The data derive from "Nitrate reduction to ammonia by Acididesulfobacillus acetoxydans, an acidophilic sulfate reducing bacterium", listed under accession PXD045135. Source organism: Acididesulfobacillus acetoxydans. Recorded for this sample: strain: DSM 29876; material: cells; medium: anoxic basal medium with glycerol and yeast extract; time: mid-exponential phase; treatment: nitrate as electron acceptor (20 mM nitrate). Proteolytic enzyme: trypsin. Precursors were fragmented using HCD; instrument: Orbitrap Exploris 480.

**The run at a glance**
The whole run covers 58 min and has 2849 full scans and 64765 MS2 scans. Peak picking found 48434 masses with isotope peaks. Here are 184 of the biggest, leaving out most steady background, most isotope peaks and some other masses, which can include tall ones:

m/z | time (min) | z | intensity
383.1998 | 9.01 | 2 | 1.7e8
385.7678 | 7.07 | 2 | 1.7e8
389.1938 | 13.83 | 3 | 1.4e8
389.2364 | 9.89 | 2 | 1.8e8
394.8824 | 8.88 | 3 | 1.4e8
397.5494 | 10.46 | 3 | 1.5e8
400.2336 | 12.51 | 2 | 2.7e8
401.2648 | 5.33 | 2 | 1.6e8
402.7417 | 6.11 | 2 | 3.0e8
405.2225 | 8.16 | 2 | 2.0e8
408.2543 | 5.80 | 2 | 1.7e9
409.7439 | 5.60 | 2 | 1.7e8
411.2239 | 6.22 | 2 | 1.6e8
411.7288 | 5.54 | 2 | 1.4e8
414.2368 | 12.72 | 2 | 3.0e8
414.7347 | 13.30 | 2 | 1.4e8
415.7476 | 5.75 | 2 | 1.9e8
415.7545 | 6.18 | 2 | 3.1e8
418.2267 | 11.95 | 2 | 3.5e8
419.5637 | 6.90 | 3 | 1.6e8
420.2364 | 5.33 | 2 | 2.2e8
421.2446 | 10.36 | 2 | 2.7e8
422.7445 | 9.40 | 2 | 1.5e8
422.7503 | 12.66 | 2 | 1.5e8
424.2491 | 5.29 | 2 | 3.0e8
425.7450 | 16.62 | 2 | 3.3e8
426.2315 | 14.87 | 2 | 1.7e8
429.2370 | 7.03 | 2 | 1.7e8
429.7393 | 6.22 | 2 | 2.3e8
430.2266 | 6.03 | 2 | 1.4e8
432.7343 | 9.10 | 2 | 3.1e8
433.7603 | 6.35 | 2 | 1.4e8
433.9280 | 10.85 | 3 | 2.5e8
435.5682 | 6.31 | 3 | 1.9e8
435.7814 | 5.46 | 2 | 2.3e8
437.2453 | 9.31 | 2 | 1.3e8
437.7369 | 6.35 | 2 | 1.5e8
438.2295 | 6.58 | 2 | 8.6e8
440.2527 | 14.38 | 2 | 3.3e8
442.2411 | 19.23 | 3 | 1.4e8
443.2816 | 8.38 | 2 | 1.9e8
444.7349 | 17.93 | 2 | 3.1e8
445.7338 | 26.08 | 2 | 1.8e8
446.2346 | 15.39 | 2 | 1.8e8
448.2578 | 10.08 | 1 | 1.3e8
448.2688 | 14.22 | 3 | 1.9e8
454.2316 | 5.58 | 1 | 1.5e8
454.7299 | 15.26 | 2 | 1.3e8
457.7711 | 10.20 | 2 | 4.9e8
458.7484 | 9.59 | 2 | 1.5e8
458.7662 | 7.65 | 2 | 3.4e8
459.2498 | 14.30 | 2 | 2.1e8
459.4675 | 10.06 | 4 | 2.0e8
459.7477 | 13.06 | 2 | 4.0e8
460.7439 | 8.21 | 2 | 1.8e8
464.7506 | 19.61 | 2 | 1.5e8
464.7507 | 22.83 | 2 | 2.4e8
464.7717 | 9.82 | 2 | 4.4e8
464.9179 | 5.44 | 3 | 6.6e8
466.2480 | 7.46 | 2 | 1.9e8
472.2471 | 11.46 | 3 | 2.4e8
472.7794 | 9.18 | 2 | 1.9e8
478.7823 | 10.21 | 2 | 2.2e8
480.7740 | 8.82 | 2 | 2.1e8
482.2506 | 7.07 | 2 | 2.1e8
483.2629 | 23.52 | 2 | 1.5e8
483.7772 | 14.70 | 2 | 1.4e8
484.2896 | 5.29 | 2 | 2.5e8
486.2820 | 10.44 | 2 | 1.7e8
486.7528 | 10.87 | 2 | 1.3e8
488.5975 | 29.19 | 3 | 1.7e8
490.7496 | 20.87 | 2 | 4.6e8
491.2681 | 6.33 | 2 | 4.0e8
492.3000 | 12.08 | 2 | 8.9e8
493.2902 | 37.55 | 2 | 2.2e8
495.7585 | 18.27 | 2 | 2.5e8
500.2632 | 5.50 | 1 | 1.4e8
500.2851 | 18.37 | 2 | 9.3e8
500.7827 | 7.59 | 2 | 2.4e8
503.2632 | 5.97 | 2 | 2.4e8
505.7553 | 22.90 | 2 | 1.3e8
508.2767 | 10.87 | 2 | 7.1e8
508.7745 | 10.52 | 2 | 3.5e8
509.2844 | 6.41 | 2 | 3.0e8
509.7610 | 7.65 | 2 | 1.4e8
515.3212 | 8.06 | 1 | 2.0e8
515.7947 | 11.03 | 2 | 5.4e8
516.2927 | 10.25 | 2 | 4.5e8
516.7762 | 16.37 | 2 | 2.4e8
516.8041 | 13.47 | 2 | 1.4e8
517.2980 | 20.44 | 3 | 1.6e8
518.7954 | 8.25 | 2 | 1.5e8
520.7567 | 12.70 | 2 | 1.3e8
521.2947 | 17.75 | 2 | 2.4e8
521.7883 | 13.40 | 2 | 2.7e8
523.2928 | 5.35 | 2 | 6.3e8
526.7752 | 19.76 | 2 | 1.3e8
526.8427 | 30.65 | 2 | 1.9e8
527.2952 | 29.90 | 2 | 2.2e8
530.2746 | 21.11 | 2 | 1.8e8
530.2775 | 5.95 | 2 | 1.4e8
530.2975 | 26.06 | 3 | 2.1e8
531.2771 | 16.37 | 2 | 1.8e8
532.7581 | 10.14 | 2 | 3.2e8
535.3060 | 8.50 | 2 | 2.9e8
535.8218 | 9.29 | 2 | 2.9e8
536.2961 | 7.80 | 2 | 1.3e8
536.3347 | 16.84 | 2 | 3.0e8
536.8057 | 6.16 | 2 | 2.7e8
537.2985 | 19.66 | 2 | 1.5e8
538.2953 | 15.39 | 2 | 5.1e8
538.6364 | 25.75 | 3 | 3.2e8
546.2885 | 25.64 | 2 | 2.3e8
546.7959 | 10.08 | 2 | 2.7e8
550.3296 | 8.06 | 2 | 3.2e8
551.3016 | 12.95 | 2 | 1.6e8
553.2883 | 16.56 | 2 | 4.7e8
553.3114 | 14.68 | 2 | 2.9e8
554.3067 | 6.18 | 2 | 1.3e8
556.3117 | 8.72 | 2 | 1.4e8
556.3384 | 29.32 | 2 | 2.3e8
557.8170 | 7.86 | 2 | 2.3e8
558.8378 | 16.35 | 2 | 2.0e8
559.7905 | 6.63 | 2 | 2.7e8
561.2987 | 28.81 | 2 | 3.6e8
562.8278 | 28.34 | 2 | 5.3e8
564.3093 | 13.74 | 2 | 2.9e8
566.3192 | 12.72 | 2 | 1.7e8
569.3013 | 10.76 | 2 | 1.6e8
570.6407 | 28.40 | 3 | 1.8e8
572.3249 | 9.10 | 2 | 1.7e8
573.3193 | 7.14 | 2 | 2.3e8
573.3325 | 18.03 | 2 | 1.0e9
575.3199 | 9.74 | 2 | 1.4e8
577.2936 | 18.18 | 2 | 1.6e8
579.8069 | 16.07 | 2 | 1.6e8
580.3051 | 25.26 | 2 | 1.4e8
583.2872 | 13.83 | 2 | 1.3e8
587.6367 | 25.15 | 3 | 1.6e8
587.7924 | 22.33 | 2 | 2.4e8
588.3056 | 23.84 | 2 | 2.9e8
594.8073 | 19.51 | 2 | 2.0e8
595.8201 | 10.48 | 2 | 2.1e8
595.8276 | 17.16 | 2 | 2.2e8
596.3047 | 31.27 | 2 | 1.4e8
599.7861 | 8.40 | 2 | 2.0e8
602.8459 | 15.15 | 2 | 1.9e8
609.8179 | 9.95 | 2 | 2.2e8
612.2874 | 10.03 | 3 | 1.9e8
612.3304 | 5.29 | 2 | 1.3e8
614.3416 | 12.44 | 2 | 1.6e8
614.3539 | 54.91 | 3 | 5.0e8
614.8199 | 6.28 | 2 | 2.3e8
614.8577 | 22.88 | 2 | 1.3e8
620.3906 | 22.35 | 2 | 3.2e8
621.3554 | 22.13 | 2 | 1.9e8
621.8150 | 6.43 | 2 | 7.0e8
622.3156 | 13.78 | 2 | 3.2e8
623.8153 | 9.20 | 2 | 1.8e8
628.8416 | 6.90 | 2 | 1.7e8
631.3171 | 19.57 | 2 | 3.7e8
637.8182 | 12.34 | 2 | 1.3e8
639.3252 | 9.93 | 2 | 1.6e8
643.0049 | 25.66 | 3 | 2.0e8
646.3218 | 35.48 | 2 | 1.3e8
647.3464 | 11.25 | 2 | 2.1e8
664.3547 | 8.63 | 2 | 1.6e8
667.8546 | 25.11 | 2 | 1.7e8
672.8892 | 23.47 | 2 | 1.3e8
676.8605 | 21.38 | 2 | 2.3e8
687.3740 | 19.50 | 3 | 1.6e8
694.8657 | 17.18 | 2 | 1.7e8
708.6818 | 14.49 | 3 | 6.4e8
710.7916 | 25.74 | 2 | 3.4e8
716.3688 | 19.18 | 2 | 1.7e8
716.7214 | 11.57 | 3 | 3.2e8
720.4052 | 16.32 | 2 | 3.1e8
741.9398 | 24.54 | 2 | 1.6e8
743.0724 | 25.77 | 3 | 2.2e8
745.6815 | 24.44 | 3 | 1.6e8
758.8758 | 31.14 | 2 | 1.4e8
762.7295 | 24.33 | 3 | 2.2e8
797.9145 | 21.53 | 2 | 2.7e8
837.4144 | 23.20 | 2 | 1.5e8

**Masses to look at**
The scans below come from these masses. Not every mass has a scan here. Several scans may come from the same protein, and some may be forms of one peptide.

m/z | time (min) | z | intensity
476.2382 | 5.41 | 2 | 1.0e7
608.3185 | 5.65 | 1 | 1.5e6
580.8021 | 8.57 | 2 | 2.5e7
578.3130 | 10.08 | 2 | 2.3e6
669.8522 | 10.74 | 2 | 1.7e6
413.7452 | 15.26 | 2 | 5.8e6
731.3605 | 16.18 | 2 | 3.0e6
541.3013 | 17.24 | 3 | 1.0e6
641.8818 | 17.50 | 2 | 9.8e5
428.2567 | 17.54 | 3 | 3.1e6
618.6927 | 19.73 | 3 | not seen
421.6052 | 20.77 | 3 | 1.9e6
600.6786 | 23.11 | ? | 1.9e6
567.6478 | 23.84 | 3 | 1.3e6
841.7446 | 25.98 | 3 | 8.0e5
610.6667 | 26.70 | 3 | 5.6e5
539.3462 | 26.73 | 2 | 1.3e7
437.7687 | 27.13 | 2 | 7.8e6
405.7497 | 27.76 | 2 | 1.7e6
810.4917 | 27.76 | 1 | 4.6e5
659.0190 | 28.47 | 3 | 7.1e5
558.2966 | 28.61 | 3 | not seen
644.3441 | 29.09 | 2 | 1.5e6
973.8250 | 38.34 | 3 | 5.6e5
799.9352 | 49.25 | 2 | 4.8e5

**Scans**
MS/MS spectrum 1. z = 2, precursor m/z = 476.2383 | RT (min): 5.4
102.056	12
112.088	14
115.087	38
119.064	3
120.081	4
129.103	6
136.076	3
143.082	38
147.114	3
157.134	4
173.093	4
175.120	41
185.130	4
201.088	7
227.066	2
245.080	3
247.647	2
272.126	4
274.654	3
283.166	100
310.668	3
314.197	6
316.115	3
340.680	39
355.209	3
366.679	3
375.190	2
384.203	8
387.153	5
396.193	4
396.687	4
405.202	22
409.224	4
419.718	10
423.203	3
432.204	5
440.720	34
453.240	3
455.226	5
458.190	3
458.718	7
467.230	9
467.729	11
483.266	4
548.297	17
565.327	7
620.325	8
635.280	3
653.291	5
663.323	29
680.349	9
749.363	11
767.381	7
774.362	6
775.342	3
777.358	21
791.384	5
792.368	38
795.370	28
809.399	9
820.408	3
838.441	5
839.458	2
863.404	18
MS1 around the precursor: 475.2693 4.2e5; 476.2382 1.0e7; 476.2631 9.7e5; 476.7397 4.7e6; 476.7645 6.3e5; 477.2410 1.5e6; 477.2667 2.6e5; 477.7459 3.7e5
Putative IDs:
#1 AAEDAYRR, probability 99%
Matched peaks:
Imm-E: 102.056
Imm-R-NH3: 112.088
a(2): 115.087
Imm-Y: 136.076
b(2): 143.082
AE-CO internal: 173.093
y(1): 175.120
AE internal: 201.088
ED-H2O internal: 227.066
ED internal: 245.080
b(3): 272.126
y(4)-NH3^2: 274.654
y(4)^2: 283.166
y(2)-NH3: 314.197
AED internal: 316.115
y(5)^2: 340.680
b(4): 387.153
y(6)-H2O^2: 396.193
y(6)-NH3^2: 396.687
y(6)^2: 405.202
y(7)-NH3^2: 432.204
y(7)^2: 440.720
b(5): 458.190
p-H2O^2: 467.230
p-NH3^2: 467.729
y(4)-NH3: 548.297
y(4): 565.327
y(5)-NH3: 663.323
y(5): 680.349
a(7): 749.363
b(7): 777.358
y(6)-H2O: 791.384
y(6)-NH3: 792.368
y(6): 809.399
y(7)-NH3: 863.404

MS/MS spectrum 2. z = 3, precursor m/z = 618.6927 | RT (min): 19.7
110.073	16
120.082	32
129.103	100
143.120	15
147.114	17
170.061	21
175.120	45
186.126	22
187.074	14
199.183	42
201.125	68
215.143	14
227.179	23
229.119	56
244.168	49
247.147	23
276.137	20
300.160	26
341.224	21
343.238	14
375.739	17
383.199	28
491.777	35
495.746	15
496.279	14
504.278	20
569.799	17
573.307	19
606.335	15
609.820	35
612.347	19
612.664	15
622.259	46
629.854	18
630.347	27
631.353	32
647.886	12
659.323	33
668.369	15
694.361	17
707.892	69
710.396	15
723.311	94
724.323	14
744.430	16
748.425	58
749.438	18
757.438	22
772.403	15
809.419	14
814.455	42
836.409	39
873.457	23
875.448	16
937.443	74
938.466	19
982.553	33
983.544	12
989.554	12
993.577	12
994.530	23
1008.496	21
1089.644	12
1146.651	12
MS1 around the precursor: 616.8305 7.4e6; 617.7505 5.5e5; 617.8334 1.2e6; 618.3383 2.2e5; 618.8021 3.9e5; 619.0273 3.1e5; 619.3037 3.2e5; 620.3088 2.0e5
Putative IDs:
#1 LLNVGVIYPHPPHNKR, probability 99%
Matched peaks:
Imm-H: 110.073
y(1): 175.120
a(2): 199.183
b(2): 227.179
b(3): 341.224
y(8)^2: 491.777
y(9)^2: 573.307
y(10)^2: 629.854
y(12)^2: 707.892
b(13)-H2O^2: 710.396
y(6): 748.425
y(13)^2: 757.438
y(14)^2: 814.455
y(8): 982.553
b(10)-NH3: 1089.644

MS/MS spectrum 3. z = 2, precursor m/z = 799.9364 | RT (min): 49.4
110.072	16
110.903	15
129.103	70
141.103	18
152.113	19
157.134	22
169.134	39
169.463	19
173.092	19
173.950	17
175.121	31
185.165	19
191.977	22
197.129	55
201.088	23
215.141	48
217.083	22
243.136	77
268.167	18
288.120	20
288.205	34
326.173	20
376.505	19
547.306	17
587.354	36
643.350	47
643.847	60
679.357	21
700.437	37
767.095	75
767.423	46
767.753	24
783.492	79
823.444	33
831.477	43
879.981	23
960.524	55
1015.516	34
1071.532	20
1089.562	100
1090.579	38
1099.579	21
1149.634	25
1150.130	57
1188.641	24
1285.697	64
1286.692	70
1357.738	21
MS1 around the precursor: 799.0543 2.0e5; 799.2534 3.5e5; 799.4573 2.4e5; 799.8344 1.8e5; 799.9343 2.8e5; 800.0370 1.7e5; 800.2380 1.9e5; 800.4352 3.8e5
Putative IDs:
#1 IEAPVEEMLAVLER, probability 99%
Matched peaks:
y(1): 175.121
a(2): 215.141
b(2): 243.136
APV internal: 268.167
PVE internal: 326.173
y(5): 587.354
y(11)^2: 643.350
y(11)^2 13C: 643.847
y(6): 700.437
y(7): 831.477
y(8): 960.524
y(9): 1089.562
y(10): 1188.641
y(11): 1285.697
y(11) 13C: 1286.692

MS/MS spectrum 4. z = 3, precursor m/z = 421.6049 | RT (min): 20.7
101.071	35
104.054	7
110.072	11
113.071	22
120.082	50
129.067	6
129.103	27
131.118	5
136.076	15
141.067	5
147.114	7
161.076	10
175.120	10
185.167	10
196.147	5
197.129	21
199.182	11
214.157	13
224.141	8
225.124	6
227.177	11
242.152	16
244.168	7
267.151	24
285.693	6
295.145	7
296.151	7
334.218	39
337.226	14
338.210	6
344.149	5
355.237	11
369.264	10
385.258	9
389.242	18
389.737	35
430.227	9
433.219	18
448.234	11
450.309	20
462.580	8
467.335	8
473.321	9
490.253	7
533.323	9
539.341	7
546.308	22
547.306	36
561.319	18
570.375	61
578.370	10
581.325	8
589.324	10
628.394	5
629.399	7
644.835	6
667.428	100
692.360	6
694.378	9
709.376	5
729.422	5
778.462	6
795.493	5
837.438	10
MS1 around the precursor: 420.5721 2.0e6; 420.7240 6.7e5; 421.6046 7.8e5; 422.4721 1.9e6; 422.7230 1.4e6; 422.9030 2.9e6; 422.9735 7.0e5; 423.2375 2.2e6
Putative IDs:
#1 QLLLQPPLRGK, probability 99%
Matched peaks:
a(1): 101.071
y(1)-H2O: 129.103
y(1): 147.114
LL-CO internal: 199.182
a(2): 214.157
b(2)-H2O: 224.141
b(2)-NH3: 225.124
LL internal: 227.177
b(2): 242.152
y(5)^2: 285.693
y(6)^2: 334.218
b(3)-H2O: 337.226
b(3)-NH3: 338.210
b(3): 355.237
y(7)-NH3^2: 389.737
b(4)-H2O: 450.309
y(4): 473.321
y(5): 570.375
b(5)-H2O: 578.370
y(6): 667.428
y(7)-NH3: 778.462
y(7): 795.493

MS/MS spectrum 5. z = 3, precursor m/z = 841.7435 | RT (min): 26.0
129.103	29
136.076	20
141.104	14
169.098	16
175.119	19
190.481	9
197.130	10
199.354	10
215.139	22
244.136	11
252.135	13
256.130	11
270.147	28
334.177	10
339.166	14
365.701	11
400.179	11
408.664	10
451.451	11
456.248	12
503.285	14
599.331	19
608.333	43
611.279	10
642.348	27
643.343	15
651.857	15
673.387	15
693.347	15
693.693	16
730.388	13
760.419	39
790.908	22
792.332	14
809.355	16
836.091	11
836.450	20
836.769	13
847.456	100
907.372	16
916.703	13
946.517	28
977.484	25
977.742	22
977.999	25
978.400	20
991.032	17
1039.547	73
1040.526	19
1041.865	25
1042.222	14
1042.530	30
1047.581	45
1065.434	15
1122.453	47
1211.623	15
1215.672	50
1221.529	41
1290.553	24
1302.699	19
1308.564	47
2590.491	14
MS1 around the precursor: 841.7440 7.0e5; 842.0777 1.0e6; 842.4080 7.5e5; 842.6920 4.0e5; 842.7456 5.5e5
Putative IDs:
#1 MTSTHYADASGVSPATVSSAVDQIK, probability 99%
Matched peaks:
y(1)-H2O: 129.103
Imm-Y: 136.076
PA-CO internal: 141.104
PA internal: 169.098
PAT-H2O internal: 252.135
SPA internal: 256.130
PAT internal: 270.147
VDQI internal: 456.248
y(4): 503.285
y(12)-H2O^2: 599.331
y(12)^2: 608.333
y(13)-NH3^2: 643.343
y(13)^2: 651.857
y(6): 673.387
y(7): 760.419
b(7): 792.332
y(8): 847.456
b(8): 907.372
y(9): 946.517
b(9): 978.400
y(10): 1047.581
b(10): 1065.434
b(11): 1122.453
y(12): 1215.672
b(12): 1221.529
b(13)-H2O: 1290.553
y(13): 1302.699
b(13): 1308.564

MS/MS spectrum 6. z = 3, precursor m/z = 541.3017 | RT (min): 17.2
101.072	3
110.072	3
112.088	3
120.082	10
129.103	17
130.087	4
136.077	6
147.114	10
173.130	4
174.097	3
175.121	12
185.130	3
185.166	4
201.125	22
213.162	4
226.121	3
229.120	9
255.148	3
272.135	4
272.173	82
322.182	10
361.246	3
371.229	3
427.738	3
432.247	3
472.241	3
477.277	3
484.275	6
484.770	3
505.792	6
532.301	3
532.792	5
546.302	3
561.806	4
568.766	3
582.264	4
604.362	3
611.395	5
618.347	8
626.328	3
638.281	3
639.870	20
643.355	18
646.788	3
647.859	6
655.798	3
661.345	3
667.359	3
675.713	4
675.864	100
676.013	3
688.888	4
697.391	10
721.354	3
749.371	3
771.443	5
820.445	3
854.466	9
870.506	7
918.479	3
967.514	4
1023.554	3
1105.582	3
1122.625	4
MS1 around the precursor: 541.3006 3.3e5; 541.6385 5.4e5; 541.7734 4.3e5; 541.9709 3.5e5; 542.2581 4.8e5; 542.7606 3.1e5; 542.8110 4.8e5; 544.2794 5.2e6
Putative IDs:
#1 DIVEALQRPGRDPR, probability 90%
Matched peaks:
Imm-Q: 101.072
Imm-R-NH3: 112.088
y(1): 175.121
AL internal: 185.130
IV-CO internal: 185.166
a(2): 201.125
IV internal: 213.162
b(2): 229.120
y(2)-NH3: 255.148
RD internal: 272.135
y(2): 272.173
b(11)^2: 618.347
y(11)^2: 647.859
b(12)-NH3^2: 667.359
b(12)^2: 675.864
y(12)^2: 697.391

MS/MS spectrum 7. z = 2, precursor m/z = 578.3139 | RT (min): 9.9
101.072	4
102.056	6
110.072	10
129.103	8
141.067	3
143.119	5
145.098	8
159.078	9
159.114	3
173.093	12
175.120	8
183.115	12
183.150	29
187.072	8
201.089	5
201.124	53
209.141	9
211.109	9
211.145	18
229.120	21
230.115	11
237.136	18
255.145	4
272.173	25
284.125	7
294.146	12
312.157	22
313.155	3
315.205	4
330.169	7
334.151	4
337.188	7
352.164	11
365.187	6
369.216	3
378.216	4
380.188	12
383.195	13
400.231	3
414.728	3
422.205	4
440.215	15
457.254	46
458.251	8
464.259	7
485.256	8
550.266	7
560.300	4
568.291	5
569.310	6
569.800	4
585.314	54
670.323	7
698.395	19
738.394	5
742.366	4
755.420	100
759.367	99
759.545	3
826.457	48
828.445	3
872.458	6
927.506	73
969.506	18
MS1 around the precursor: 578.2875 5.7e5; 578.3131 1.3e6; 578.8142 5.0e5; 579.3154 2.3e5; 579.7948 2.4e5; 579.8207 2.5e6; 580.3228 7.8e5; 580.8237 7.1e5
Putative IDs:
#1 EVTAGLQGQPR, probability 99%
Matched peaks:
Imm-Q: 101.072
a(1): 102.056
TA-CO internal: 145.098
TA internal: 173.093
y(1): 175.120
a(2): 201.124
b(2)-H2O: 211.109
b(2): 229.120
TAG internal: 230.115
y(2)-NH3: 255.145
y(2): 272.173
b(3)-H2O: 312.157
b(3): 330.169
y(7)^2: 378.216
b(4)-H2O: 383.195
y(3): 400.231
b(5)-H2O: 440.215
y(4): 457.254
y(9)^2: 464.259
y(5)-NH3: 568.291
p-H2O^2: 569.310
p-NH3^2: 569.800
y(5): 585.314
y(6): 698.395
y(7)-NH3: 738.394
y(7): 755.420
y(8): 826.457
y(9): 927.506

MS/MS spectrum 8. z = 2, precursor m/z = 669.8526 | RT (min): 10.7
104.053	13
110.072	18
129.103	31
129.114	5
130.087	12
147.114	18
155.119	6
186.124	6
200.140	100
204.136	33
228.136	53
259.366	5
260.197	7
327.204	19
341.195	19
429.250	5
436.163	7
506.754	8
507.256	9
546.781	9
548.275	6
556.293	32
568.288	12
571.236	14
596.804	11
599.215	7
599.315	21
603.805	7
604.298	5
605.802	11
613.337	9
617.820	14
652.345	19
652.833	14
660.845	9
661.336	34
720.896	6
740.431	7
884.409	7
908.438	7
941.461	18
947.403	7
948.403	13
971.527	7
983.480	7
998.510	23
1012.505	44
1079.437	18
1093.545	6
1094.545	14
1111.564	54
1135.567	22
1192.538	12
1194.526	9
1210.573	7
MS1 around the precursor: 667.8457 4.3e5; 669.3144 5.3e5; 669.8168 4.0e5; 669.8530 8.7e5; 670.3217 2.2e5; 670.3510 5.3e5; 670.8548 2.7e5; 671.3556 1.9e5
Putative IDs:
#1 NIVAWREEHGK, probability 99%
Matched peaks:
Imm-H: 110.072
y(1)-H2O: 129.103
Imm-R: 129.114
y(1)-NH3: 130.087
y(1): 147.114
y(2)-H2O: 186.124
a(2): 200.140
y(2): 204.136
b(2): 228.136
b(3): 327.204
y(3): 341.195
y(8)^2: 506.754
y(8)^2 13C: 507.256
y(9)^2: 556.293
b(9)^2: 568.288
b(10)^2: 596.804
p-H2O^2: 660.845
p-NH3^2: 661.336
b(6): 740.431
y(7): 941.461
b(8): 998.510
y(8): 1012.505
y(9)-NH3: 1094.545
y(9): 1111.564
b(9): 1135.567

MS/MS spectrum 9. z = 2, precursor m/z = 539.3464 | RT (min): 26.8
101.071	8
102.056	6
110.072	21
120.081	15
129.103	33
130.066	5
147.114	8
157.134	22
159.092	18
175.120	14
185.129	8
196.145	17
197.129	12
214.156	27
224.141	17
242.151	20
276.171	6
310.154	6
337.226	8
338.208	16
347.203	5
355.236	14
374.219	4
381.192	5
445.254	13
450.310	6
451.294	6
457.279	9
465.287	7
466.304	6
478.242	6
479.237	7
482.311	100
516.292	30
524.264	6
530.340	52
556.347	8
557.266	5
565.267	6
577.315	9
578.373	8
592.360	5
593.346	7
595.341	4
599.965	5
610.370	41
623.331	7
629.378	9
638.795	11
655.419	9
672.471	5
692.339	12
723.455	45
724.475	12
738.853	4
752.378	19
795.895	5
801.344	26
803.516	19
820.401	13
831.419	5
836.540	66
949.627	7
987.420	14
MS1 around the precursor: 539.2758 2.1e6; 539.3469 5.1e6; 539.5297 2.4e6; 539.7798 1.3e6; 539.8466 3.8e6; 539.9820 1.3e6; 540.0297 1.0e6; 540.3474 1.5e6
Relative to scan 4, the neutral mass is about 185.11 Da lighter. The peaks in common include that scan's b(2) and b(3). Shifted by that mass: scan 4's y(6) to 482.311 (y(4) here), y(7) to 610.370 (y(5) here).
Putative IDs:
#1 QLLLQPPLR, probability 99%
Matched peaks:
a(1): 101.071
y(1): 175.120
a(2): 214.156
b(2)-H2O: 224.141
b(2): 242.151
b(3)-H2O: 337.226
b(3)-NH3: 338.208
b(3): 355.236
b(4)-H2O: 450.310
b(4)-NH3: 451.294
y(4)-NH3: 465.287
y(4): 482.311
p-H2O^2: 530.340
b(5)-H2O: 578.373
y(5)-NH3: 593.346
y(5): 610.370
y(6): 723.455
y(7): 836.540
y(8): 949.627
Apparently also in the isolation window: RDGLDEDWLAAAQR (3+, m/z 539.27): y(3) 374.219, y(4) 445.254, y(5) 516.292, y(6) 629.378, b(7) 801.344, b(8) 987.420

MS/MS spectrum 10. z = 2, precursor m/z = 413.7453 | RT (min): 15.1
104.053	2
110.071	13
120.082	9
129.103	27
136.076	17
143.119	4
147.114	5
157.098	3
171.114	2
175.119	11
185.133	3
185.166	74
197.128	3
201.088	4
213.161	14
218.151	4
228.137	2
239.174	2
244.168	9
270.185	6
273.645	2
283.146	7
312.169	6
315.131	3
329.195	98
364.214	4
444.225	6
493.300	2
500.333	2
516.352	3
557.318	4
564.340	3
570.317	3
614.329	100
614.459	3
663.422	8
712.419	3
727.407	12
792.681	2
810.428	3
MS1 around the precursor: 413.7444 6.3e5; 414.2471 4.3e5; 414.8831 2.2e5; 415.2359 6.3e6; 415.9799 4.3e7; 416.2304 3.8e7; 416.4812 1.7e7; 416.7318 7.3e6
Putative IDs:
#1 VIGLDPGR, probability 99%
Matched peaks:
IG-CO internal: 143.119
IG internal: 171.114
y(1): 175.119
a(2): 185.166
b(2): 213.161
b(3): 270.185
y(3)-NH3: 312.169
y(3): 329.195
y(7)^2: 364.214
y(4): 444.225
y(5): 557.318
y(6): 614.329
y(7): 727.407

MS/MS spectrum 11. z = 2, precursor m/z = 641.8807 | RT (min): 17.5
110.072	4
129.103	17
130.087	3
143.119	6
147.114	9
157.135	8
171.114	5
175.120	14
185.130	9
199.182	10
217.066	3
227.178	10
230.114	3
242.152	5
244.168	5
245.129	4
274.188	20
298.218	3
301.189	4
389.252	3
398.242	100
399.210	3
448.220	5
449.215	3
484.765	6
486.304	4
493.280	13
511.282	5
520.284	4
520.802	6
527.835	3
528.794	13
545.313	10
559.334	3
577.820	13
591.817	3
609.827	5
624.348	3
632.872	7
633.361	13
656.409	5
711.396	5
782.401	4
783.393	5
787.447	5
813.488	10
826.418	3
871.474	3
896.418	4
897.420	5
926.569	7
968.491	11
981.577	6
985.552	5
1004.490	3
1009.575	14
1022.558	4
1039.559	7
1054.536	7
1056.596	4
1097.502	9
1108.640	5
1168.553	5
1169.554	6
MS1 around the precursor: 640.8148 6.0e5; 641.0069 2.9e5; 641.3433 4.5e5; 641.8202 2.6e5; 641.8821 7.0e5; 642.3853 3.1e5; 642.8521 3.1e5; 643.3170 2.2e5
Putative IDs:
#1 LIAPSIEREVR, probability 99%
Matched peaks:
y(1): 175.120
a(2): 199.182
b(2): 227.178
y(2): 274.188
b(3): 298.218
y(8)-NH3^2: 484.765
y(8)^2: 493.280
y(9)-NH3^2: 520.284
y(9)^2: 528.794
y(4): 559.334
p-H2O^2: 632.872
p-NH3^2: 633.361
y(7)-NH3: 871.474
a(9): 981.577
y(8): 985.552
b(9): 1009.575
y(9)-NH3: 1039.559
y(9): 1056.596
b(10): 1108.640

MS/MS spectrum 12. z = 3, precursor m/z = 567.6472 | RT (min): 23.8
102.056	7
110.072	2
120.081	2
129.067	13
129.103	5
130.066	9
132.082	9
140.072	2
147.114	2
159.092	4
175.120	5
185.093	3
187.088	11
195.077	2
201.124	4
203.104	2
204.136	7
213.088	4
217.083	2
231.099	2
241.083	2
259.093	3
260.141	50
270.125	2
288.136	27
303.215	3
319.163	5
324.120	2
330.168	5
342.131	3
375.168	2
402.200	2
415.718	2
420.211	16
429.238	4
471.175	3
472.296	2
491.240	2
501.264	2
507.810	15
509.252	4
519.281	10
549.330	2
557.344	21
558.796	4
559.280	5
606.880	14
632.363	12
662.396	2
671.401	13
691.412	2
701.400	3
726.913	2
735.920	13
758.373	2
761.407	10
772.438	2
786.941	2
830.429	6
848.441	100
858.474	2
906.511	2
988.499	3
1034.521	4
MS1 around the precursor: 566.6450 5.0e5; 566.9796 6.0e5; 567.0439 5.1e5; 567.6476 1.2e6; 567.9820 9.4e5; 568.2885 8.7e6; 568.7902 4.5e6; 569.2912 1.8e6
Putative IDs:
#1 ETEEVVAELIREKR, probability 99%
Matched peaks:
a(1): 102.056
y(1): 175.120
a(2): 203.104
b(2)-H2O: 213.088
b(2): 231.099
y(2): 303.215
b(3)-H2O: 342.131
b(4)-H2O: 471.175
y(7)^2: 472.296
y(8)^2: 507.810
y(9)^2: 557.344
y(10)^2: 606.880
y(11)-H2O^2: 662.396
y(11)^2: 671.401
y(12)-H2O^2: 726.913
y(12)^2: 735.920

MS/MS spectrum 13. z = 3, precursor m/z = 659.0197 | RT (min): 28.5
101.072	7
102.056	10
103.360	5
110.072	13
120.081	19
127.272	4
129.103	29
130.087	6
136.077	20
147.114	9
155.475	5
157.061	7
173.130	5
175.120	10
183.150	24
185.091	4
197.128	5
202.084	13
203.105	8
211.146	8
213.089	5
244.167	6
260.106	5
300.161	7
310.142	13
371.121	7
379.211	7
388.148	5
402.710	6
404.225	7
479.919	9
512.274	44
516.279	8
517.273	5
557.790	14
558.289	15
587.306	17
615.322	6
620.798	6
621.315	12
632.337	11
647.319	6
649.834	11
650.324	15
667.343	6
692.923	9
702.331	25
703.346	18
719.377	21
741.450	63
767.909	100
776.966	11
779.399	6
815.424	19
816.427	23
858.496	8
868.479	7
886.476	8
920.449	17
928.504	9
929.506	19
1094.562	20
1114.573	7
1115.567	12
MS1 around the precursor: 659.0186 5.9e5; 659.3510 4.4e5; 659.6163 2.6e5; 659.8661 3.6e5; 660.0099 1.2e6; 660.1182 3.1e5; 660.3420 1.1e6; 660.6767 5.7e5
Putative IDs:
#1 ETPIPPVFPEHVIDASAR, probability 90%
Matched peaks:
a(1): 102.056
Imm-H: 110.072
Imm-F: 120.081
y(1): 175.120
a(2): 203.105
b(2)-H2O: 213.089
a(3): 300.161
b(3)-H2O: 310.142
y(4): 404.225
y(11)^2: 621.315
y(6): 632.337
PPVFPE internal: 667.343
y(13)^2: 719.377
y(14)^2: 767.909
y(8): 868.479
y(10): 1094.562

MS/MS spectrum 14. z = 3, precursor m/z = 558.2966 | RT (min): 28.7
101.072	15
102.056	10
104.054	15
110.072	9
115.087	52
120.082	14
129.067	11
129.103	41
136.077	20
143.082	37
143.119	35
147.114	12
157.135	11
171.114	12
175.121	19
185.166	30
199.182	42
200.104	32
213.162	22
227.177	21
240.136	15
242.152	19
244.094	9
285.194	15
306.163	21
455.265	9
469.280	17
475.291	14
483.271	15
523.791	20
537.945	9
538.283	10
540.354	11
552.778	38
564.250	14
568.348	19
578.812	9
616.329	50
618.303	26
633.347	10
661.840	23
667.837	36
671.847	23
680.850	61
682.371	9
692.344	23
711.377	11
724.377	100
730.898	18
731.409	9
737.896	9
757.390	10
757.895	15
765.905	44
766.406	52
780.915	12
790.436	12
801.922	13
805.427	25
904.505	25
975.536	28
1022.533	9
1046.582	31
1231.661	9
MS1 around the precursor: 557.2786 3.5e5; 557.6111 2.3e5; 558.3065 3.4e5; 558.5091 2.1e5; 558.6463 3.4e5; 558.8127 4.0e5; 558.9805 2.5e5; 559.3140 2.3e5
Putative IDs:
#1 AAGLENAAGLLKEEMR, probability 99%
Matched peaks:
Imm-E: 102.056
Imm-M: 104.054
a(2): 115.087
b(2): 143.082
y(1): 175.121
b(3): 200.104
AGL internal: 242.152
y(2): 306.163
y(9)^2: 523.791
y(4): 564.250
y(11)^2: 616.329
y(12)-H2O^2: 671.847
y(12)^2: 680.850
y(5): 692.344
y(14)-NH3^2: 757.390
y(14)-NH3^2 13C: 757.895
y(14)^2: 765.905
y(14)^2 13C: 766.406
y(6): 805.427
y(8): 975.536
y(9): 1046.582
y(11): 1231.661

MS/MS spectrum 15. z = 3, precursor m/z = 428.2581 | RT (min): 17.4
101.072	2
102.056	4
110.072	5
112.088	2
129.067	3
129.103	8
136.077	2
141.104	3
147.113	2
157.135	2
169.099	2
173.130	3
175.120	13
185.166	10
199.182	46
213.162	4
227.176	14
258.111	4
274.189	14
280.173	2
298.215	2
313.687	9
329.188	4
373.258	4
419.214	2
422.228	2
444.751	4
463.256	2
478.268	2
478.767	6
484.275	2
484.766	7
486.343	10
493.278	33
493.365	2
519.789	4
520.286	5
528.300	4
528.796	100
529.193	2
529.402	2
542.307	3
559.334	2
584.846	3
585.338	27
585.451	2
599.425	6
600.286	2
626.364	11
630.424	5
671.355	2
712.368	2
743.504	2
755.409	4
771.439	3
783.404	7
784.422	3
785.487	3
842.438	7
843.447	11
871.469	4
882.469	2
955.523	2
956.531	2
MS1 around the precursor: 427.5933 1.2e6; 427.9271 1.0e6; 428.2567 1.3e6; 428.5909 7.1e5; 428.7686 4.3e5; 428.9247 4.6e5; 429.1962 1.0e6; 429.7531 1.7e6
The same neutral mass as scan 11, at another charge and at about the same time. Recurring here: scan 11's b(2), b(3), y(1), y(2), y(4), y(8)^2 and y(9)^2.
Putative IDs:
#1 LIAPSIEREVR, probability 99%
Matched peaks:
Imm-E: 102.056
Imm-R-NH3: 112.088
AP-CO internal: 141.104
AP internal: 169.099
y(1): 175.120
a(2): 199.182
b(2): 227.176
y(2): 274.189
y(4)^2: 280.173
b(3): 298.215
y(8)^3: 329.188
y(7)^2: 444.751
y(8)-H2O^2: 484.275
y(8)-NH3^2: 484.766
y(8)^2: 493.278
y(9)-H2O^2: 519.789
y(9)-NH3^2: 520.286
y(9)^2: 528.796
y(4)-NH3: 542.307
y(4): 559.334
y(10)^2: 585.338
y(5)-NH3: 671.355
PSIERE internal: 712.368
y(7)-NH3: 871.469
Apparently also in the isolation window: AGEILVVR (2+, m/z 428.77): b(2) 129.067, b(3) 258.111, y(3) 373.258, y(4) 486.343, y(5) 599.425, y(7) 785.487

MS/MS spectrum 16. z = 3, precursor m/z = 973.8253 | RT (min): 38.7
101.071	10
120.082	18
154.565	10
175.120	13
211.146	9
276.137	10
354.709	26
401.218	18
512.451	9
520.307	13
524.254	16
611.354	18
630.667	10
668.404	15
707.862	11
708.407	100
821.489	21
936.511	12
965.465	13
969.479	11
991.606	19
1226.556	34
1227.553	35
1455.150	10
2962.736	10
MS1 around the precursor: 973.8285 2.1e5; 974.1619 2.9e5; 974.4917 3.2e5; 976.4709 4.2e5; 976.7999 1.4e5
Putative IDs:
#1 HLEGSPSQDFQPMNVNFGLLPPLPER, probability 90%
Matched peaks:
Imm-Q: 101.071
Imm-F: 120.082
y(1): 175.120
LP internal: 211.146
FQ internal: 276.137
y(6)^2: 354.709
y(3): 401.218
b(5): 524.254
y(5): 611.354
y(6): 708.407
y(7): 821.489
y(9): 991.606
b(11): 1226.556
b(11) 13C: 1227.553

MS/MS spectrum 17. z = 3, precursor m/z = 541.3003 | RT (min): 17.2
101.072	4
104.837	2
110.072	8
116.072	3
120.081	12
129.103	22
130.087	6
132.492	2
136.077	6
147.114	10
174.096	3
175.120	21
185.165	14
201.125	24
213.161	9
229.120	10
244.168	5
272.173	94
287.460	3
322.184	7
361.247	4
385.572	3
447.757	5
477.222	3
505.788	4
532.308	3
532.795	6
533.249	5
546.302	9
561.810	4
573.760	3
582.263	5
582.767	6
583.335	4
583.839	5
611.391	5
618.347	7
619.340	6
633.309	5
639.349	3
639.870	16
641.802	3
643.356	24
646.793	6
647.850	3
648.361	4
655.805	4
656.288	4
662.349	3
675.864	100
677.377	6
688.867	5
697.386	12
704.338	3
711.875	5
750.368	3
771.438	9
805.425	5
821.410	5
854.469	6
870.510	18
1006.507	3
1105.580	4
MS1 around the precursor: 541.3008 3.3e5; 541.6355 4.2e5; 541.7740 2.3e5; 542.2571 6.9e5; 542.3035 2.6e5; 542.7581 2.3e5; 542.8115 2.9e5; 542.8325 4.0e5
Same precursor as scan 6 and at about the same time. Shared peaks include scan 6's b(2), b(11)^2, b(12)^2, y(1), y(2) and y(11)^2.
Putative IDs:
#1 DIVEALQRPGRDPR, probability 99%
Matched peaks:
Imm-Q: 101.072
y(1): 175.120
IV-CO internal: 185.165
a(2): 201.125
IV internal: 213.161
b(2): 229.120
y(2): 272.173
y(10)^2: 583.335
y(10)^2 13C: 583.839
b(11)^2: 618.347
y(11)-NH3^2: 639.349
y(11)^2: 647.850
b(12)^2: 675.864
y(6): 697.386

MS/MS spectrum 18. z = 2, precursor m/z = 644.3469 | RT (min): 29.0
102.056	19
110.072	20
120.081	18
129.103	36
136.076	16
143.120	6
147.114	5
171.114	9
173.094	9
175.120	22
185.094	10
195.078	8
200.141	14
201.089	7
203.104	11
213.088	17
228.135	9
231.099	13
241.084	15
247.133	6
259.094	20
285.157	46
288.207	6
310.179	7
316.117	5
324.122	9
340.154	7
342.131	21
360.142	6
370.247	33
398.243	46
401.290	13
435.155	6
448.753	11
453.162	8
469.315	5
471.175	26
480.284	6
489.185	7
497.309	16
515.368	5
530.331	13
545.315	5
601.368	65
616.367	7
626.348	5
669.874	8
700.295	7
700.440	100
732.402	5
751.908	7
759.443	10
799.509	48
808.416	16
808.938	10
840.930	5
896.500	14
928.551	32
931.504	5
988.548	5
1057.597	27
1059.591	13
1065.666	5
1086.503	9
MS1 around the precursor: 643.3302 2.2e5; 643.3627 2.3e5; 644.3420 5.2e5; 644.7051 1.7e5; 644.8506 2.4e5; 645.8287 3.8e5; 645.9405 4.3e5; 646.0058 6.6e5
Putative IDs:
#1 ETEEVVAELIR, probability 99%
Matched peaks:
a(1): 102.056
VA-CO internal: 143.120
VA internal: 171.114
AE-CO internal: 173.094
y(1): 175.120
AE internal: 201.089
a(2): 203.104
b(2)-H2O: 213.088
b(2): 231.099
EE-H2O internal: 241.084
EE internal: 259.094
y(2): 288.207
b(3)-H2O: 342.131
b(3): 360.142
y(3): 401.290
b(4)-H2O: 471.175
b(4): 489.185
y(4): 530.331
y(5): 601.368
y(6): 700.440
y(7): 799.509
y(8): 928.551
y(9): 1057.597

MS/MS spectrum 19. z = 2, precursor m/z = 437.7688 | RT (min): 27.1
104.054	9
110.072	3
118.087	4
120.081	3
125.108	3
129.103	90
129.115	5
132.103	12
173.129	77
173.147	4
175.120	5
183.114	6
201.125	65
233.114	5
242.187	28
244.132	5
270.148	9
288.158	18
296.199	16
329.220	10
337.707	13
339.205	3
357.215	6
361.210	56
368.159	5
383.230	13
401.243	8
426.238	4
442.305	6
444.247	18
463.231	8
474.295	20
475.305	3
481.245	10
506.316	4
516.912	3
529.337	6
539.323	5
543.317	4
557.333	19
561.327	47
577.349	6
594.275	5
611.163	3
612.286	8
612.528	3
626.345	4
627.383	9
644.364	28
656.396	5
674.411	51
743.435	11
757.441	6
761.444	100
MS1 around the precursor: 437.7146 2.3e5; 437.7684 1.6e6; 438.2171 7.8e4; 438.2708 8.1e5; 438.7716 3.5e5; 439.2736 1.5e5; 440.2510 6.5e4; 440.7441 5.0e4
Putative IDs:
#1 ISLSLKDV, probability 99%
Matched peaks:
y(1): 118.087
a(2): 173.129
b(2)-H2O: 183.114
b(2): 201.125
y(2): 233.114
LK internal: 242.187
KD internal: 244.132
SLS-H2O internal: 270.148
SLS internal: 288.158
b(3)-H2O: 296.199
SLK internal: 329.220
y(6)^2: 337.707
LKD internal: 357.215
y(3): 361.210
b(4)-H2O: 383.230
b(4): 401.243
LSLK internal: 442.305
SLKD internal: 444.247
y(4): 474.295
y(5)-H2O: 543.317
y(5): 561.327
y(6)-H2O: 656.396
y(6): 674.411
y(7)-H2O: 743.435
y(7): 761.444

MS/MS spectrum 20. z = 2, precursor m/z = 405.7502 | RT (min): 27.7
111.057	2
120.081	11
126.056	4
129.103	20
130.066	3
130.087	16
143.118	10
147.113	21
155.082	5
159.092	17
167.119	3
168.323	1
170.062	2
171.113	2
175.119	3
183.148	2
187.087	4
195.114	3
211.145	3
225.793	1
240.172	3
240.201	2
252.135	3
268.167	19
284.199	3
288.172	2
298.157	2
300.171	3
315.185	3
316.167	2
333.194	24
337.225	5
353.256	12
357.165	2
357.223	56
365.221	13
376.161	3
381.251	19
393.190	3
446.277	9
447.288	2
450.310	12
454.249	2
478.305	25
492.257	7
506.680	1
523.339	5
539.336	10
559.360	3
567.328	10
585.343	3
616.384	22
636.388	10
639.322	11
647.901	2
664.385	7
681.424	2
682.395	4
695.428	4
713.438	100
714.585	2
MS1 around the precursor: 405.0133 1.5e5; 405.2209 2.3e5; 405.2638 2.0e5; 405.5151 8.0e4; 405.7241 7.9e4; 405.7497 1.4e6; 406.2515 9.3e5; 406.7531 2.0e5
Putative IDs:
#1 PPGLLWK, probability 99%
Matched peaks:
y(1)-H2O: 129.103
y(1)-NH3: 130.087
GL-CO internal: 143.118
y(1): 147.113
PG internal: 155.082
Imm-W: 159.092
a(2): 167.119
GL internal: 171.113
b(2): 195.114
b(3): 252.135
PGL internal: 268.167
GLL internal: 284.199
LW internal: 300.171
y(2)-H2O: 315.185
y(2)-NH3: 316.167
y(2): 333.194
a(4): 337.225
y(6)^2: 357.223
b(4): 365.221
PGLL internal: 381.251
y(3): 446.277
a(5): 450.310
b(5): 478.305
y(4): 559.360
PGLLW internal: 567.328
y(5): 616.384
a(6): 636.388
b(6): 664.385
y(6): 713.438

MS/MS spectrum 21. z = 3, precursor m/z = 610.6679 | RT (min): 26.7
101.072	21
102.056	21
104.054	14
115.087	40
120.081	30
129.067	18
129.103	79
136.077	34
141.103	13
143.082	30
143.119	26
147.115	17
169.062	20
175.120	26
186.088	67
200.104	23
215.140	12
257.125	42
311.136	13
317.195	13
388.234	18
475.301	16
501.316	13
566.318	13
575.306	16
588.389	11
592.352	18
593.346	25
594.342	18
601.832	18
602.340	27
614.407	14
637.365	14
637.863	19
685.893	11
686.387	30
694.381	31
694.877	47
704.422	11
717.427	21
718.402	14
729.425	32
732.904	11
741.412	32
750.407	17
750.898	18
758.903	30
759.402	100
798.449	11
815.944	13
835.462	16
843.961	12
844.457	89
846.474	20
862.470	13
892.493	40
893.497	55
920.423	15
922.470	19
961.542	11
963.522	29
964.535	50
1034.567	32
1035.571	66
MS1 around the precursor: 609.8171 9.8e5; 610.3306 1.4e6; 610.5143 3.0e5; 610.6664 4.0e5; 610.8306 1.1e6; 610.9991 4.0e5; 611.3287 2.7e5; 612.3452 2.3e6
Putative IDs:
#1 AAGLENAAGLLKEEMRR at M+1, probability 85%
#2 AAGLEN[+0.9840]AAGLLKEEMRR, probability 10%
Matched peaks, assuming the first:
Imm-E: 102.056
Imm-M: 104.054
a(2): 115.087
b(2): 143.082
y(1): 175.120
b(3): 200.104
y(9)^2: 566.318
y(10)^2: 601.832
y(11)^2: 637.365
y(11)^2 13C: 637.863
y(12)^2: 694.381
y(12)^2 13C: 694.877
y(13)^2: 758.903
y(13)^2 13C: 759.402
y(15)^2: 843.961
y(15)^2 13C: 844.457
y(7): 961.542
b(11)-H2O: 963.522
b(11)-NH3: 964.535

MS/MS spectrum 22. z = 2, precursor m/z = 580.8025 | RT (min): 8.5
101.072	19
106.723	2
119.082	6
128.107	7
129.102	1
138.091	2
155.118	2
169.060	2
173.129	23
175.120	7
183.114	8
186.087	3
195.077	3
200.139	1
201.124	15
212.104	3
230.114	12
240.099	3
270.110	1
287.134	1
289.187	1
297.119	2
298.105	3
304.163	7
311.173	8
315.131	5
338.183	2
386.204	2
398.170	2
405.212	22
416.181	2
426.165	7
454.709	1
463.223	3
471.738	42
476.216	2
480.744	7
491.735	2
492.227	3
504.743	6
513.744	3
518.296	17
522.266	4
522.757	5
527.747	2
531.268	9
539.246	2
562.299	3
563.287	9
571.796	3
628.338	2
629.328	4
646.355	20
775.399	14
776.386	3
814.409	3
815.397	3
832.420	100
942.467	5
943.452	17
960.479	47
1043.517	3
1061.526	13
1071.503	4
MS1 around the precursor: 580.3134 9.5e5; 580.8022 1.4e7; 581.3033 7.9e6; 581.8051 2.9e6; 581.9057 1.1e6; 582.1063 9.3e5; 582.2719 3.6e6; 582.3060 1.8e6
Putative IDs:
#1 VTQGEQLTER, probability 99%
Matched peaks:
Imm-Q: 101.072
a(2): 173.129
y(1): 175.120
b(2)-H2O: 183.114
QG internal: 186.087
b(2): 201.124
TQ-H2O internal: 212.104
TQ internal: 230.114
y(2)-NH3: 287.134
QGE-H2O internal: 297.119
y(2): 304.163
b(3)-H2O: 311.173
QGE internal: 315.131
b(4): 386.204
y(3): 405.212
TQGE internal: 416.181
y(8)-H2O^2: 471.738
y(8)^2: 480.744
y(4): 518.296
y(9)-H2O^2: 522.266
y(9)-NH3^2: 522.757
y(9)^2: 531.268
p-H2O^2: 571.796
y(5)-NH3: 629.328
y(5): 646.355
y(6): 775.399
y(7)-H2O: 814.409
y(7)-NH3: 815.397
y(7): 832.420
y(8)-H2O: 942.467
y(8)-NH3: 943.452
y(8): 960.479
y(9)-H2O: 1043.517
y(9): 1061.526

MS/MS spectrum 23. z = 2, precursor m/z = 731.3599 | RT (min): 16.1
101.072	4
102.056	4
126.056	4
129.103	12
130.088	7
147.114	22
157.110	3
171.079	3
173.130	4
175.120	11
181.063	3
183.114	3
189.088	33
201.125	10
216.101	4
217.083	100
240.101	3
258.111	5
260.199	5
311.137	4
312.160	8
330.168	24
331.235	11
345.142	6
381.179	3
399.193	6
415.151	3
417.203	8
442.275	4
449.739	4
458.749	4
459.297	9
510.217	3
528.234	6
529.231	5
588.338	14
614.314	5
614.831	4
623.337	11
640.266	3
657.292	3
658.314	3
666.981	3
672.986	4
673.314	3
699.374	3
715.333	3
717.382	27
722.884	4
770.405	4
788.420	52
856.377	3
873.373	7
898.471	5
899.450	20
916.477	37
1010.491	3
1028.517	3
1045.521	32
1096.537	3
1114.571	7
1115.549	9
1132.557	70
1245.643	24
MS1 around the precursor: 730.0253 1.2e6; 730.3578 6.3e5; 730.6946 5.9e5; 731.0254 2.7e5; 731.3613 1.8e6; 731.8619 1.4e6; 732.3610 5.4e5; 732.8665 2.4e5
Putative IDs:
#1 SELSEQAEEQAIK, probability 99%
Matched peaks:
Imm-Q: 101.072
Imm-E: 102.056
y(1)-H2O: 129.103
y(1)-NH3: 130.088
y(1): 147.114
LS-CO internal: 173.130
LS-H2O internal: 183.114
a(2): 189.088
LS internal: 201.125
b(2): 217.083
EQ-H2O internal: 240.101
EQ internal: 258.111
y(2): 260.199
b(3)-H2O: 312.160
b(3): 330.168
y(3): 331.235
SEQ internal: 345.142
b(4)-H2O: 399.193
b(4): 417.203
y(4)-NH3: 442.275
y(8)-H2O^2: 449.739
y(8)^2: 458.749
y(4): 459.297
b(5)-H2O: 528.234
y(5): 588.338
y(11)-H2O^2: 614.314
y(6)-H2O: 699.374
y(6): 717.382
y(7)-H2O: 770.405
y(7): 788.420
b(8)-H2O: 856.377
y(8)-H2O: 898.471
y(8)-NH3: 899.450
y(8): 916.477
y(9): 1045.521
y(10): 1132.557
y(11): 1245.643

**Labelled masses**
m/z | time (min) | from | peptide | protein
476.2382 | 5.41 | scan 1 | AAEDAYRR | Protein tex (A0A8S0WX42)
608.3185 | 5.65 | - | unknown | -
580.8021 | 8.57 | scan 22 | VTQGEQLTER | Peptidase S11 D-alanyl-D-alanine carboxypeptidase 1 (A0A8S0X190)
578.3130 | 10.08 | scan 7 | EVTAGLQGQPR | trmFO
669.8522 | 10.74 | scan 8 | NIVAWREEHGK | Protein tex (A0A8S0WX42)
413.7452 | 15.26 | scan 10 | VIGLDPGR | Protein tex (A0A8S0WX42)
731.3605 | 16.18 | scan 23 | SELSEQAEEQAIK | Protein tex (A0A8S0WX42)
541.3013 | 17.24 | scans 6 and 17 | DIVEALQRPGRDPR | Protein tex (A0A8S0WX42)
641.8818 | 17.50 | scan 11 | LIAPSIEREVR | Protein tex (A0A8S0WX42)
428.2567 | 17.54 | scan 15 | LIAPSIEREVR | Protein tex (A0A8S0WX42)
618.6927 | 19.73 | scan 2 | LLNVGVIYPHPPHNKR | Protein tex (A0A8S0WX42)
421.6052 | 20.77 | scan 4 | QLLLQPPLRGK | Protein tex (A0A8S0WX42)
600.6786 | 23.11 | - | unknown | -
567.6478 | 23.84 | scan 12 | ETEEVVAELIREKR | Protein tex (A0A8S0WX42)
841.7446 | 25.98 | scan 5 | MTSTHYADASGVSPATVSSAVDQIK | Peptidase S11 D-alanyl-D-alanine carboxypeptidase 1 (A0A8S0X190)
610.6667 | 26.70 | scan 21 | AAGLENAAGLLKEEMRR at M+1 | trmFO
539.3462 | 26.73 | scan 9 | QLLLQPPLR | Protein tex (A0A8S0WX42)
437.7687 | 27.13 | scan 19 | ISLSLKDV | Protein tex (A0A8S0WX42)
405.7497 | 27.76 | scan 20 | PPGLLWK | Peptidase S11 D-alanyl-D-alanine carboxypeptidase 1 (A0A8S0X190)
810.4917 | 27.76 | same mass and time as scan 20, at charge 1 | PPGLLWK | Peptidase S11 D-alanyl-D-alanine carboxypeptidase 1 (A0A8S0X190)
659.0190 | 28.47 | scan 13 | ETPIPPVFPEHVIDASAR | AsnC-type helix-turn-helix domain protein (A0A8S0WNC4)
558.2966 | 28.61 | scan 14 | AAGLENAAGLLKEEMR | trmFO
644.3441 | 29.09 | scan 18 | ETEEVVAELIR | Protein tex (A0A8S0WX42)
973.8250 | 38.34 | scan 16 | HLEGSPSQDFQPMNVNFGLLPPLPER | trmFO
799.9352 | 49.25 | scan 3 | IEAPVEEMLAVLER | Protein tex (A0A8S0WX42)

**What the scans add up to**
- Scans 1, 2, 3, 4, 6, 8, 9, 10, 11, 12, 15, 17, 18, 19 and 23: 13 peptides of Protein tex (DEACI_0626, A0A8S0WX42). These scans cover residues 260-273, 288-319, 327-337, 361-376, 405-418, 530-540, 633-646, 721-728 and 731-738 of its 738 residues.
- Scans 5, 20 and 22: 3 peptides of Peptidase S11 D-alanyl-D-alanine carboxypeptidase 1 (DEACI_0303, A0A8S0X190). These scans cover residues 144-153, 195-219 and 404-410 of its 414 residues.
- Scans 7, 14, 16 and 21: 4 peptides of Methylenetetrahydrofolate--tRNA-(uracil-5-)-methyltransferase TrmFO (trmFO, A0A8S0X6I7). These scans cover residues 56-72, 102-112 and 382-407 of its 444 residues.